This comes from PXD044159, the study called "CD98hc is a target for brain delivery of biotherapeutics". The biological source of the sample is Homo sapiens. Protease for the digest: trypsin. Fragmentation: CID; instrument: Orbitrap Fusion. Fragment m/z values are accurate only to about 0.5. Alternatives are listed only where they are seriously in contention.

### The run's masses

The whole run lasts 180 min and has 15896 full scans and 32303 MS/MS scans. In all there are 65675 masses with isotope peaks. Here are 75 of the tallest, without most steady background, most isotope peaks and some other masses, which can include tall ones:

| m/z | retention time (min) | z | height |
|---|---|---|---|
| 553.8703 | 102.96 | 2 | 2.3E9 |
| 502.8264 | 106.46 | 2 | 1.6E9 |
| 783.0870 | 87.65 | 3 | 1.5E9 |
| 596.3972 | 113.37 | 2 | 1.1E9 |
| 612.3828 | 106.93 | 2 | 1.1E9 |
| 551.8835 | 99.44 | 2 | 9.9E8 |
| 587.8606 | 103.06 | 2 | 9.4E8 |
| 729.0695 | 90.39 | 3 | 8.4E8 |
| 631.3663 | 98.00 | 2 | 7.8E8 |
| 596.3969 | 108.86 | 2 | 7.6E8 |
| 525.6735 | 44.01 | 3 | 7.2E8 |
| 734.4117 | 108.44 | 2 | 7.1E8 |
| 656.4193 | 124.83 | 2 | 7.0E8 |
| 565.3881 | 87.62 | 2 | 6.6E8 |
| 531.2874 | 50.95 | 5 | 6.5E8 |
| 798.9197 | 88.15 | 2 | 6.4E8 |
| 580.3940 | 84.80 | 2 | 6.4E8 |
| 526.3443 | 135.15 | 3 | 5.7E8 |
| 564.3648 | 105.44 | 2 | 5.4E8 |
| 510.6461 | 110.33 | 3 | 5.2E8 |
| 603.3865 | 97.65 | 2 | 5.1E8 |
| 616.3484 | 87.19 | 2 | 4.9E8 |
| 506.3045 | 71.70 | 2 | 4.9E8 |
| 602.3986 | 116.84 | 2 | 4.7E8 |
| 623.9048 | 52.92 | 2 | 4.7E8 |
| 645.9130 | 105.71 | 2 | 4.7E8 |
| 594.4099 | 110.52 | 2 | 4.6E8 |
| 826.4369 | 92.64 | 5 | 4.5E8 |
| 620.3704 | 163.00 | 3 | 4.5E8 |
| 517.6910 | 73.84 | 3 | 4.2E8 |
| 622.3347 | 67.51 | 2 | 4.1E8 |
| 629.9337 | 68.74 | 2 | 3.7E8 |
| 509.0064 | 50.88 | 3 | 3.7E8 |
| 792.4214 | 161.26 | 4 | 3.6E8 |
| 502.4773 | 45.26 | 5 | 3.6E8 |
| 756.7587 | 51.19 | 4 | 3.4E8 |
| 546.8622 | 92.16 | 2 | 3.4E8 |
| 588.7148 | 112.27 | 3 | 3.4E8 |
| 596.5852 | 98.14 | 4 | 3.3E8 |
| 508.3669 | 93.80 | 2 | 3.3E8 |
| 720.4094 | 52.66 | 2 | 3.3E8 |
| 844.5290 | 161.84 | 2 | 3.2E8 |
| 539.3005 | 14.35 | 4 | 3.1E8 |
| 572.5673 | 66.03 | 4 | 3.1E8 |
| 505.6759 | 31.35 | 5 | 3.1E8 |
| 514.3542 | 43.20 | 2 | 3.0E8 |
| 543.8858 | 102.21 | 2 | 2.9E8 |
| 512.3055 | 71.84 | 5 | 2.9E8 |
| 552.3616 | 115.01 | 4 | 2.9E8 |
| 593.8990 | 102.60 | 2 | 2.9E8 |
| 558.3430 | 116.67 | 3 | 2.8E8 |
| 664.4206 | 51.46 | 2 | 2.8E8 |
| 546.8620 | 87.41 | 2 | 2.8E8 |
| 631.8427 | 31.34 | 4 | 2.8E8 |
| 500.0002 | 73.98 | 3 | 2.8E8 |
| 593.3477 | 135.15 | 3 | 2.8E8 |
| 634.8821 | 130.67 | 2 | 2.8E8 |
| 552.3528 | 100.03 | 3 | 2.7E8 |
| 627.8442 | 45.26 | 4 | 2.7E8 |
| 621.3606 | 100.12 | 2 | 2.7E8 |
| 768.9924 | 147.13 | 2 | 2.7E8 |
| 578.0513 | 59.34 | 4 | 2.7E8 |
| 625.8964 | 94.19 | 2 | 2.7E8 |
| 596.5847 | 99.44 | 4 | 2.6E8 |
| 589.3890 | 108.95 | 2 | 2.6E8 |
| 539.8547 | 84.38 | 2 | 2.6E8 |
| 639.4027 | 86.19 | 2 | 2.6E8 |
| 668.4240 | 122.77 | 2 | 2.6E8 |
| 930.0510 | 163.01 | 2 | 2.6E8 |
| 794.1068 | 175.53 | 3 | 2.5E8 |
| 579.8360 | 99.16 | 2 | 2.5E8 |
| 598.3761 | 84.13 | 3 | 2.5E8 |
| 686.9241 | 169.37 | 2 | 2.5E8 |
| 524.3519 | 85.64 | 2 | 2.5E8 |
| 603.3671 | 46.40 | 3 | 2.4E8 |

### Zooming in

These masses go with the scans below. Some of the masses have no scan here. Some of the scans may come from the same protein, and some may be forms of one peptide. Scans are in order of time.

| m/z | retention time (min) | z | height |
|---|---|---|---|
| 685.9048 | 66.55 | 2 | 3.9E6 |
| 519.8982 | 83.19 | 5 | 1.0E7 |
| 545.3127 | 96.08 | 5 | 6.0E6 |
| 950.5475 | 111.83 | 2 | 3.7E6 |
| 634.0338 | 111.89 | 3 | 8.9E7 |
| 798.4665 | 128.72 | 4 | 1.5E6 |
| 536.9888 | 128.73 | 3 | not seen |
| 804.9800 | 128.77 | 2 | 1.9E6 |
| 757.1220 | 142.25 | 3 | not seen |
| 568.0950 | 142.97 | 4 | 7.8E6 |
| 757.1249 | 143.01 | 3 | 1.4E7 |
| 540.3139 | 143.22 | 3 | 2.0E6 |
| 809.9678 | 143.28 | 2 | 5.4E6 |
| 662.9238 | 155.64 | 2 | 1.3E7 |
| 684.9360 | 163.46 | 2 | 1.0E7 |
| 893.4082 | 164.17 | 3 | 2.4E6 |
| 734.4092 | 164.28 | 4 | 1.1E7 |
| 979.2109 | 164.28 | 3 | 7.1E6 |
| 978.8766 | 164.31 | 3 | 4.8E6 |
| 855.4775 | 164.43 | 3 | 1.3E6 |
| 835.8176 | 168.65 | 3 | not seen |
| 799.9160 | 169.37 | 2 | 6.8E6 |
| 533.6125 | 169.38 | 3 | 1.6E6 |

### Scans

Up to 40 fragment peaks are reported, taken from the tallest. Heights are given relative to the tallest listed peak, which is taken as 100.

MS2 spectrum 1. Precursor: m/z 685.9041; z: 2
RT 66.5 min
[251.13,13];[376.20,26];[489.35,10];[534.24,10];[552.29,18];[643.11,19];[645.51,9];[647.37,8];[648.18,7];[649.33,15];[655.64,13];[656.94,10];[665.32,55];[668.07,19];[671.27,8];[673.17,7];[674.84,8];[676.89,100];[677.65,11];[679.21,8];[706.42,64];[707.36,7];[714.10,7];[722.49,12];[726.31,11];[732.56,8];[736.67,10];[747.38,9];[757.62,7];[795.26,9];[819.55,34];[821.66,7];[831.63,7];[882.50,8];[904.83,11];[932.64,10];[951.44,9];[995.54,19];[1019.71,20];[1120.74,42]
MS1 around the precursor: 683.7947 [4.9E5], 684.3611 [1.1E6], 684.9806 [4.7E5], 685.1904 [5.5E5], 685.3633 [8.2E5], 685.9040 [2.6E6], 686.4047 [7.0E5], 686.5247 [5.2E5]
Annotated peaks:
y(1) 376.20
y(2) 489.35
y(3) 649.33
y(4) 706.42
y(5) 819.55
y(6) 932.64
y(7) 1019.71
y(8) 1120.74
b(2) 251.13
b(5) 552.29
b(6) 665.32
b(7) 722.49
b(8) 882.50
b(9) 995.54
b(5)-18 534.24
b(6)-18 647.37
p-18^2+ 676.89
y(4) 13C 707.36
Suggested sequence: IHTSLIGC[Carbamidomethyl]IK[TMT6plex] [almost certain]

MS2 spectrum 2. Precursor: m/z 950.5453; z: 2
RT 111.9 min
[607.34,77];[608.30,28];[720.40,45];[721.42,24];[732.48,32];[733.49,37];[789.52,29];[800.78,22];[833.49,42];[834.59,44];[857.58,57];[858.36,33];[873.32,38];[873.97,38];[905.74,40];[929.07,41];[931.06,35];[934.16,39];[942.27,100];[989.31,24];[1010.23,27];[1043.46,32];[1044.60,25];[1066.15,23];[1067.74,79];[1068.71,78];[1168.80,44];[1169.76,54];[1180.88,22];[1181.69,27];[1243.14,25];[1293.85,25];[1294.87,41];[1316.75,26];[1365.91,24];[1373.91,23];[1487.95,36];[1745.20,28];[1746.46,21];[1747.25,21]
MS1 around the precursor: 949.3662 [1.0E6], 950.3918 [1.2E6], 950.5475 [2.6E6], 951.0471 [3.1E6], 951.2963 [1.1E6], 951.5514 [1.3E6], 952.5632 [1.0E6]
Annotated peaks:
y(3) 607.34
y(4) 720.40
y(5) 857.58
y(7) 1067.74
y(8) 1168.80
y(12)^2+ 800.78
b(5) 732.48
b(6) 833.49
b(8) 1043.46
b(9) 1180.88
b(10) 1293.85
y(3) 13C 608.30
y(4) 13C 721.42
b(8) 13C 1044.60
Suggested sequence: [TMT6plex]-ALNGFTPLHIAC[Carbamidomethyl]K[TMT6plex] [almost certain]

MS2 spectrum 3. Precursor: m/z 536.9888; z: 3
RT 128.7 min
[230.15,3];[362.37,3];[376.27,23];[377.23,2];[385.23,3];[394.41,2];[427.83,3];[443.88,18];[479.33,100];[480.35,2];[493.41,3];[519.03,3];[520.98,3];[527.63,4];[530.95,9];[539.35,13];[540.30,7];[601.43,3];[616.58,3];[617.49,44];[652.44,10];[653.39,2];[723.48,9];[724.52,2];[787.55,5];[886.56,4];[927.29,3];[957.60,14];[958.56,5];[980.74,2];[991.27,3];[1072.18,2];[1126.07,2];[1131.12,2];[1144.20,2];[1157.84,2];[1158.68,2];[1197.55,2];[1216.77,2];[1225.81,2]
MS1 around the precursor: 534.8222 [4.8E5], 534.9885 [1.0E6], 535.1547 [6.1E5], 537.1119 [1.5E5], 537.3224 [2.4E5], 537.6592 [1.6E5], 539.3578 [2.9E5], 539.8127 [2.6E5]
Annotated peaks:
y(1) 376.27
y(2) 539.35
y(3) 652.44
y(4) 723.48
y(4)^2+ 362.37
b(4) 601.43
b(5) 787.55
b(5)^2+ 394.41
b(6) 886.56
b(6)^2+ 443.88
b(7) 957.60
b(7)^2+ 479.33
b(9)^2+ 617.49
b(5)-18^2+ 385.23
b(9)-17 1216.77
p-18^3+ 530.95
y(1) 13C 377.23
y(3) 13C 653.39
y(4) 13C 724.52
b(7) 13C 958.56
Suggested sequence: [TMT6plex]-GTNVWVALYK[TMT6plex] [almost certain]

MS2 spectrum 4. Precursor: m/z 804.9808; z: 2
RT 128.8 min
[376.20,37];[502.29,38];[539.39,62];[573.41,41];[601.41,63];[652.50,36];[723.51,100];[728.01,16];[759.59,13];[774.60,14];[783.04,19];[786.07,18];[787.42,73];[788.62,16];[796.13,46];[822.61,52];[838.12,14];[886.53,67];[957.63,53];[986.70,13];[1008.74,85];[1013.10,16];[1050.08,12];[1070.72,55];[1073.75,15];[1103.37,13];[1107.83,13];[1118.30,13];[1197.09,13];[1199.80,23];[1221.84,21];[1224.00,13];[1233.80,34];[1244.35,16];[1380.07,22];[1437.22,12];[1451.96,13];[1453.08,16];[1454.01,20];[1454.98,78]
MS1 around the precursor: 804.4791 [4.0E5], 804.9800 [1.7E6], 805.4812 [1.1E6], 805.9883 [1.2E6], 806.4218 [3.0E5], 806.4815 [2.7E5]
The same neutral mass as scan 3, at another charge and at about the same time. Shared peaks include that scan's b(4), b(5), b(6), b(7), y(1), y(2), y(3) and y(4).
Annotated peaks:
y(1) 376.20
y(2) 539.39
y(3) 652.50
y(4) 723.51
y(5) 822.61
y(6) 1008.74
y(7) 1107.83
y(8) 1221.84
b(3) 502.29
b(4) 601.41
b(5) 787.42
b(6) 886.53
b(7) 957.63
b(8) 1070.72
b(9) 1233.80
a(4) 573.41
p-18^2+ 796.13
b(5) 13C 788.62
Suggested sequence: [TMT6plex]-GTNVWVALYK[TMT6plex] [almost certain]

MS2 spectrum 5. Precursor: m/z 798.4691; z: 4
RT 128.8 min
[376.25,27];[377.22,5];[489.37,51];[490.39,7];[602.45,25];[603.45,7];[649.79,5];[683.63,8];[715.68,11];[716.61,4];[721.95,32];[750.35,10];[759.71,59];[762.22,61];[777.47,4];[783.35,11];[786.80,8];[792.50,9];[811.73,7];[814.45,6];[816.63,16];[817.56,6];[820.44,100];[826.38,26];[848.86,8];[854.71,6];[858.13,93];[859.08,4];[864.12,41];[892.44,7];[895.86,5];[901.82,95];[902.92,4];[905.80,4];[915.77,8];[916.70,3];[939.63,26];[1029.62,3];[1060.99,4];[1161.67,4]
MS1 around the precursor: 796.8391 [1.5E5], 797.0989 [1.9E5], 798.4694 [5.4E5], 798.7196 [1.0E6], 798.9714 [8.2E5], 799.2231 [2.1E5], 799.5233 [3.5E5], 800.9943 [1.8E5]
Annotated peaks:
y(1) 376.25
y(2) 489.37
y(3) 602.45
y(4) 715.68
y(5) 816.63
y(6) 915.77
b(5) 792.50
b(18)^3+ 721.95
b(19)^3+ 759.71
b(21)^3+ 826.38
b(22)^3+ 864.12
b(23)^3+ 901.82
b(24)^3+ 939.63
y(1) 13C 377.22
y(2) 13C 490.39
y(3) 13C 603.45
y(4) 13C 716.61
y(5) 13C 817.56
y(6) 13C 916.70
Suggested sequence: TK[TMT6plex]LGYSPLHQAAQQGHTDIVTLLLK[TMT6plex] [highly likely]

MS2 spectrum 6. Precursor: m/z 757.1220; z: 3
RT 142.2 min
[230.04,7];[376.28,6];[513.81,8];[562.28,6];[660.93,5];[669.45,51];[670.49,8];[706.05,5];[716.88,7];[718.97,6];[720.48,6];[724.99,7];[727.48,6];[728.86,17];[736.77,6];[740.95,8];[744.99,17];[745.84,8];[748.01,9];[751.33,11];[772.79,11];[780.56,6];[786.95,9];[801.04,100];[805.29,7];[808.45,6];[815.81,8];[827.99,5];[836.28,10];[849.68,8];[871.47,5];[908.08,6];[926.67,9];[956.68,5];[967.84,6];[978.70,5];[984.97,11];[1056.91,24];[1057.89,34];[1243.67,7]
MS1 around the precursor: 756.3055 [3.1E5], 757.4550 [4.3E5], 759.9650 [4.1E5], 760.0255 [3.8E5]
Annotated peaks:
y(1) 376.28
y(4) 669.45
y(5)^2+ 513.81
y(7)^2+ 660.93
y(13)^2+ 984.97
b(6) 836.28
b(9) 1243.67
b(10)^2+ 801.04
b(11)^2+ 849.68
p-18^3+ 751.33
y(4) 13C 670.49
Suggested sequence: [TMT6plex]-AFTSLSLYMK[TMT6plex]PPVK[TMT6plex] [almost certain]

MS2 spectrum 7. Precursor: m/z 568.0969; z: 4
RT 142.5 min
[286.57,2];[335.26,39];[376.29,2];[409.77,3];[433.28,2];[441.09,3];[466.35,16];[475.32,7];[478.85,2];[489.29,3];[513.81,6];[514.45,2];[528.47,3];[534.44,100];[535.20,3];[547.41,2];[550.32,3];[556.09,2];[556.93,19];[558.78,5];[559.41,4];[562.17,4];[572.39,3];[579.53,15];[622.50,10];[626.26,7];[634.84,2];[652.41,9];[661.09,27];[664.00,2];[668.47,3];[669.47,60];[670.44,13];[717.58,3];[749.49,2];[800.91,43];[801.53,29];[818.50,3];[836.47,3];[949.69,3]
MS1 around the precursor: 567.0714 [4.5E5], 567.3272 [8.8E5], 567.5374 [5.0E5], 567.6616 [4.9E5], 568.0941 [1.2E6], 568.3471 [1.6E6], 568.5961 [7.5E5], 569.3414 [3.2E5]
The same neutral mass as scan 6, in a different charge state and at about the same time. Shared peaks include scan 6's b(6), b(10)^2+, y(1), y(4), y(5)^2+ and y(7)^2+.
Annotated peaks:
y(1) 376.29
y(3) 572.39
y(4) 669.47
y(4)^2+ 335.26
y(5)^2+ 513.81
y(6)^2+ 579.53
y(7)^2+ 661.09
y(8)^2+ 717.58
b(5) 749.49
b(6) 836.47
b(7) 949.69
b(8)^2+ 556.93
b(9)^2+ 622.50
b(10)^2+ 800.91
b(6)-18 818.50
b(7)-18^2+ 466.35
y(4)-17 or y(7)-17^2+ 652.41
y(4) 13C 670.44
Suggested sequence: [TMT6plex]-AFTSLSLYMK[TMT6plex]PPVK[TMT6plex] [almost certain]

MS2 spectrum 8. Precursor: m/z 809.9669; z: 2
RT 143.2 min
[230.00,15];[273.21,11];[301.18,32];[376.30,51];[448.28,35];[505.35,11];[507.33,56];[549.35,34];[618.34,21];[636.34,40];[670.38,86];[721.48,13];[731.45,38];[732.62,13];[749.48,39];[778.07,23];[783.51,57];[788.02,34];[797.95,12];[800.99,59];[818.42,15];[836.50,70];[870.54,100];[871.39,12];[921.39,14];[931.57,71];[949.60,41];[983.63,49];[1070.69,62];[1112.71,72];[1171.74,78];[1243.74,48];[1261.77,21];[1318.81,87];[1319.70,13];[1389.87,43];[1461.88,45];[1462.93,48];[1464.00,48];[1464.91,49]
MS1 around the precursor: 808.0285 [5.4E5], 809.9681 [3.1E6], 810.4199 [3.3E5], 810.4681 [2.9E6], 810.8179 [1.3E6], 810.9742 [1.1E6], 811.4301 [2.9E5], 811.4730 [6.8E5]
Relative to scan 6, this peptide measures about 650.42 Da lighter. Recurring here: scan 6's b(6), b(9) and y(1).
Annotated peaks:
y(1) 376.30
y(2) 507.33
y(3) 670.38
y(4) 783.51
y(5) 870.54
y(6) 983.63
y(7) 1070.69
y(8) 1171.74
y(9) 1318.81
b(1) 301.18
b(2) 448.28
b(3) 549.35
b(4) 636.34
b(5) 749.48
b(6) 836.50
b(7) 949.60
b(8) 1112.71
b(9) 1243.74
b(4)-18 618.34
b(5)-18 731.45
b(6)-18 818.42
b(7)-18 931.57
a(1) 273.21
a(5) 721.48
p-18^2+ 800.99
b(5)-18 13C 732.62
y(5) 13C 871.39
y(9) 13C 1319.70
Suggested sequence: [TMT6plex]-AFTSLSLYMK[TMT6plex] [almost certain]

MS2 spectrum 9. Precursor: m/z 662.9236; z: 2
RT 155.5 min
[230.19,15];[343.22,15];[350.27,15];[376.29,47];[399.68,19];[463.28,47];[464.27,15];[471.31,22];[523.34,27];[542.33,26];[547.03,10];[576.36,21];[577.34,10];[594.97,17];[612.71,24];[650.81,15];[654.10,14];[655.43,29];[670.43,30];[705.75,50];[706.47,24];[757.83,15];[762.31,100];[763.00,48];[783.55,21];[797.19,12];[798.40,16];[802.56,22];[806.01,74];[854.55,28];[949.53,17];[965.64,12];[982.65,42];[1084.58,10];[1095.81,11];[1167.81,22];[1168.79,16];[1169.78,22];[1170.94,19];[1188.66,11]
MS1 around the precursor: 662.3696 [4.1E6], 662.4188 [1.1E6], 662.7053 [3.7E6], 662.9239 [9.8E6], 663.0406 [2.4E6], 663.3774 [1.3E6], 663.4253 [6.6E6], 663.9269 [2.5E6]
Annotated peaks:
y(1) 376.29
y(2) 523.34
y(3) 670.43
y(4) 783.55
y(5) 854.55
y(6) 982.65
b(1) 343.22
b(2) 471.31
b(3) 542.33
b(4) 655.43
b(5) 802.56
b(6) 949.53
y(6)-17 965.64
p-18^2+ 654.10
Suggested sequence: [TMT6plex]-LQALFFK[TMT6plex] [almost certain]

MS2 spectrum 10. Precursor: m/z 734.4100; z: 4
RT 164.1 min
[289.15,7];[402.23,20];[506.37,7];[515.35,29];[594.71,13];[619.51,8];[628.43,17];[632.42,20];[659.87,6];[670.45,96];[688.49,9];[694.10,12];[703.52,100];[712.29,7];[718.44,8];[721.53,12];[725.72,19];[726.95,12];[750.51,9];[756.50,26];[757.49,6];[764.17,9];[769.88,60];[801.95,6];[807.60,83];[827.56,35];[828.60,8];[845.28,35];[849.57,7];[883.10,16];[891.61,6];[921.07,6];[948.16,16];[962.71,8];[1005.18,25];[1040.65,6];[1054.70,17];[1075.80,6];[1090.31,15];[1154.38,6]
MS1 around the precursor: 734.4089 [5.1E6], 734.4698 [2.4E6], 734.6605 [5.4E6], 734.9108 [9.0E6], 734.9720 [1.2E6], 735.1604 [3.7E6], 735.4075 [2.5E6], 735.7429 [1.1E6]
Annotated peaks:
y(2) 289.15
y(3) 402.23
y(4) 515.35
y(5) 628.43
y(6) 756.50
y(7) 827.56
y(9) 1040.65
b(11)^2+ 688.49
b(14)^2+ 891.61
b(14)^3+ 594.71
b(15)^2+ 948.16
b(15)^3+ 632.42
b(16)^2+ 1005.18
b(16)^3+ 670.45
b(17)^2+ 1054.70
b(17)^3+ 703.52
b(18)^2+ 1090.31
b(19)^2+ 1154.38
b(20)^3+ 807.60
b(21)^3+ 845.28
b(12)^2+ or b(19)^3+ 769.88
y(6) 13C 757.49
y(7) 13C 828.60
Suggested sequence: [TMT6plex]-TGFTPLHIAAHYENLNVAQLLLNR [almost certain]

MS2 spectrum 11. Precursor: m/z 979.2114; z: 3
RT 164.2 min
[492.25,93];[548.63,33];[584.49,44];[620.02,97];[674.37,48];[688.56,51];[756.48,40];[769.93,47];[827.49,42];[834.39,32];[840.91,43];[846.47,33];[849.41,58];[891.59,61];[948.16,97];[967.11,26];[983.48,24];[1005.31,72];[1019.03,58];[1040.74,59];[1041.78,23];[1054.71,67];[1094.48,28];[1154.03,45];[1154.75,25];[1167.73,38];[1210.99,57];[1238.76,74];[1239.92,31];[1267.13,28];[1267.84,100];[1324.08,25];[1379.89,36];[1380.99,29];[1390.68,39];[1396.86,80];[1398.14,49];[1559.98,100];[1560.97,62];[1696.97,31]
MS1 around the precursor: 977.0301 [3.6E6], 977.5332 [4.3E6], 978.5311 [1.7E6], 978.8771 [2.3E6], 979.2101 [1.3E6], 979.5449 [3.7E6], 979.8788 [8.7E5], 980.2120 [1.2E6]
Annotated peaks:
y(6) 756.48
y(7) 827.49
y(9) 1040.74
y(11) 1267.84
y(12) 1396.86
y(13) 1559.98
y(14) 1696.97
y(14)^2+ 849.41
b(6) 846.47
b(7) 983.48
b(9) 1167.73
b(9)^2+ 584.49
b(10) 1238.76
b(10)^2+ 620.02
b(11)^2+ 688.56
b(13)^2+ 834.39
b(14)^2+ 891.59
b(15)^2+ 948.16
b(16)^2+ 1005.31
b(17)^2+ 1054.71
b(20)^2+ 1210.99
b(21)^2+ 1267.13
b(22)^2+ 1324.08
b(12)^2+ or b(19)^3+ 769.93
b(19)^2+ or y(10) 1154.03
y(9) 13C 1041.78
b(10) 13C 1239.92
y(13) 13C 1560.97
Suggested sequence: [TMT6plex]-TGFTPLHIAAHYENLNVAQLLLNR at M+1 [almost certain]

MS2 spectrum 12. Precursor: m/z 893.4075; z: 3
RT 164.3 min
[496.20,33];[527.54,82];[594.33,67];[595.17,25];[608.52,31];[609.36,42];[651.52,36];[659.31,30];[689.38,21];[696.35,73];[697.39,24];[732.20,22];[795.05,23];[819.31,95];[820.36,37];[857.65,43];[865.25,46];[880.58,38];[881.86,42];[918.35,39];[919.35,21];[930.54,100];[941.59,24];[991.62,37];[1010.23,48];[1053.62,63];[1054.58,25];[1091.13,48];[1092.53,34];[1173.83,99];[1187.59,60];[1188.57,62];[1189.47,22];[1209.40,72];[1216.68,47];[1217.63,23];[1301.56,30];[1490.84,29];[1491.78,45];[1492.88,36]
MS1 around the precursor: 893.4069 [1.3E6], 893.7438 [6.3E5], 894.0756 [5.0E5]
Annotated peaks: nothing assigned
Suggested sequence: no reliable match

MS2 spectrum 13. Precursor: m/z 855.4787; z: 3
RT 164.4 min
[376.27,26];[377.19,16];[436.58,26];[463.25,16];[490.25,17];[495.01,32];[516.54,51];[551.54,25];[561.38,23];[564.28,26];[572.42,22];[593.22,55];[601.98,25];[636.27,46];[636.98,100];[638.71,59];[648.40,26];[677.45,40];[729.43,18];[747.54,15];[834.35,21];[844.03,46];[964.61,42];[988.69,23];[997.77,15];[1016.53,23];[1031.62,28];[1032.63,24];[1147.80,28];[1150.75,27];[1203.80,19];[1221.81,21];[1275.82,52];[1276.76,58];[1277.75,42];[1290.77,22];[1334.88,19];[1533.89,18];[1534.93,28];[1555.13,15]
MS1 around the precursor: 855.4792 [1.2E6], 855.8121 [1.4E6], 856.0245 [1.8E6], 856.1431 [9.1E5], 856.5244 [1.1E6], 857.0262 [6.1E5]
Annotated peaks:
y(1) 376.27
y(3) 572.42
y(8) 1031.62
y(8)^2+ 516.54
y(10) 1275.82
y(10)^2+ 638.71
b(8) 988.69
b(8)^2+ 495.01
b(9)^2+ 551.54
b(10)^2+ 601.98
b(13) 1533.89
b(10)-18^2+ 593.22
Suggested sequence: [TMT6plex]-ATPAFTAVLTSPFPASGM[Oxidation]PVK[TMT6plex] [about even]; or [TMT6plex]-ATPAFTAVLTSPFP[Oxidation]ASGMPVK[TMT6plex] [less likely]

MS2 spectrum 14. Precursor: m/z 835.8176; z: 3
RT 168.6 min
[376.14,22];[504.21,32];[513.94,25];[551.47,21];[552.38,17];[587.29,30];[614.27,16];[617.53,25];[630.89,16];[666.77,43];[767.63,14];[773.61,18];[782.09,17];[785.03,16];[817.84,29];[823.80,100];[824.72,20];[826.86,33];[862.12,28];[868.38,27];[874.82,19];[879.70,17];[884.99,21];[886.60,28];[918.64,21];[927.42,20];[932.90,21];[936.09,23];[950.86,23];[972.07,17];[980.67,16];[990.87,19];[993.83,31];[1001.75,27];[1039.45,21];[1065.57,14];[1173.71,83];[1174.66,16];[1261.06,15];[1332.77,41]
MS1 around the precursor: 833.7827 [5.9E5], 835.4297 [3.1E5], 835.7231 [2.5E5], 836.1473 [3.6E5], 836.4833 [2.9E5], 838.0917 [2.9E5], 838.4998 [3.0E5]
Annotated peaks:
y(1) 376.14
y(2) 504.21
y(3) 617.53
y(6) 918.64
y(9) 1173.71
y(9)^2+ 587.29
y(10)^2+ 630.89
b(5) 773.61
b(6) 886.60
b(9)^2+ 551.47
b(12) 1332.77
b(12)^2+ 666.77
b(19)^2+ 1001.75
b(20)^2+ 1065.57
b(17)-18^2+ 879.70
b(18)-18^2+ 936.09
y(9) 13C 1174.66
Suggested sequence: [TMT6plex]-LSPFVLSAGSGSPSATSILQK[TMT6plex] [highly likely]

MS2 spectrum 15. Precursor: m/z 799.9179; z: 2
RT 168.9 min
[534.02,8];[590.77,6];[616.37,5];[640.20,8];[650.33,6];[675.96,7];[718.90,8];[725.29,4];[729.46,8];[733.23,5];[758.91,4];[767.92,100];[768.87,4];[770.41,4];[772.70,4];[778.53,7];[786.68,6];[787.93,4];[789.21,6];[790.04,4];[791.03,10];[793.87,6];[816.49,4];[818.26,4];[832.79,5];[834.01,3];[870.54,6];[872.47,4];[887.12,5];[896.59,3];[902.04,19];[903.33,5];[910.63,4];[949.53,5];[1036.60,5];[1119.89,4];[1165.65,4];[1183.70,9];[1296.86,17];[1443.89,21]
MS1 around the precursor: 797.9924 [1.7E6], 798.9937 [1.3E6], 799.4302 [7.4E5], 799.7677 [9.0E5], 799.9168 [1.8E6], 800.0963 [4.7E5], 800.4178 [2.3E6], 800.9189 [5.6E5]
Annotated peaks:
y(5) 650.33
y(7) 870.54
b(3) 616.37
b(4) 729.46
b(6) 949.53
b(7) 1036.60
b(8) 1183.70
b(9) 1296.86
b(10) 1443.89
b(8)-18 1165.65
p-18^2+ 791.03
Suggested sequence: [TMT6plex]-SLWIGYSFLM[Oxidation]H [almost certain]

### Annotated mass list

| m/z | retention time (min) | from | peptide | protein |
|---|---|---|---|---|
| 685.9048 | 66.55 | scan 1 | IHTSLIGC[Carbamidomethyl]IK[TMT6plex] | DAAM2 (or a close relative) |
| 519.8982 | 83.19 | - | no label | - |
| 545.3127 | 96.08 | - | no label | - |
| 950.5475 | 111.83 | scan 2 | [TMT6plex]-ALNGFTPLHIAC[Carbamidomethyl]K[TMT6plex] | ANK1 (or a close relative) |
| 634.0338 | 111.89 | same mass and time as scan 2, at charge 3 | [TMT6plex]-ALNGFTPLHIAC[Carbamidomethyl]K[TMT6plex] | ANK1 (or a close relative) |
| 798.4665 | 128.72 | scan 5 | TK[TMT6plex]LGYSPLHQAAQQGHTDIVTLLLK[TMT6plex] | ANK1 |
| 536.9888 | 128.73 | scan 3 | [TMT6plex]-GTNVWVALYK[TMT6plex] | COL8A2 |
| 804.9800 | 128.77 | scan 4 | [TMT6plex]-GTNVWVALYK[TMT6plex] | COL8A2 |
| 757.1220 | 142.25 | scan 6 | [TMT6plex]-AFTSLSLYMK[TMT6plex]PPVK[TMT6plex] | LAMA4 |
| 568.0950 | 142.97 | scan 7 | [TMT6plex]-AFTSLSLYMK[TMT6plex]PPVK[TMT6plex] | LAMA4 |
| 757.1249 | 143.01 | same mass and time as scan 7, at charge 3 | [TMT6plex]-AFTSLSLYMK[TMT6plex]PPVK[TMT6plex] | LAMA4 |
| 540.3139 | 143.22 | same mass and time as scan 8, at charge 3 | [TMT6plex]-AFTSLSLYMK[TMT6plex] | LAMA4 |
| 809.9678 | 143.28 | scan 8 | [TMT6plex]-AFTSLSLYMK[TMT6plex] | LAMA4 |
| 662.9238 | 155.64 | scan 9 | [TMT6plex]-LQALFFK[TMT6plex] | DAAM2 |
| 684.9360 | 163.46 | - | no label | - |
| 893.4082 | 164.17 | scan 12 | no label | - |
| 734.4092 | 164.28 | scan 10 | [TMT6plex]-TGFTPLHIAAHYENLNVAQLLLNR | ANK1 |
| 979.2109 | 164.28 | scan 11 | [TMT6plex]-TGFTPLHIAAHYENLNVAQLLLNR at M+1 | ANK1 |
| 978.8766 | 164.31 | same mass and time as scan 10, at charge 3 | [TMT6plex]-TGFTPLHIAAHYENLNVAQLLLNR | ANK1 |
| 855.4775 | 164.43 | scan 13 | [TMT6plex]-ATPAFTAVLTSPFPASGM[Oxidation]PVK[TMT6plex] (uncertain) | COL8A2, if the peptide is right |
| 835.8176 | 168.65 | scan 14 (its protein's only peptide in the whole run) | [TMT6plex]-LSPFVLSAGSGSPSATSILQK[TMT6plex] | SYNRG (rests on one peptide) |
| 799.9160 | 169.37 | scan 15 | [TMT6plex]-SLWIGYSFLM[Oxidation]H | COL4A2 (or a close relative) |
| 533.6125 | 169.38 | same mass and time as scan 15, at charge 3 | [TMT6plex]-SLWIGYSFLM[Oxidation]H | COL4A2 (or a close relative) |

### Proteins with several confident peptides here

- Scans 1 and 9: 2 peptides of Disheveled-associated activator of morphogenesis 2 (DAAM2, Q86T65). These scans cover residues 173-182 and 759-765 of its 1068 residues. 1 of the peptides could also come from a close relative.
- Scans 2, 5, 10 and 11: 3 peptides of Ankyrin-1 (ANK1, P16157). These scans cover residues 205-228, 368-380 and 731-755 of its 1881 residues. 1 of the peptides could also come from a close relative.
- Scans 6, 7 and 8: 2 peptides of Laminin subunit alpha-4 (LAMA4, Q16363). These scans cover residues 857-870 of its 1823 residues.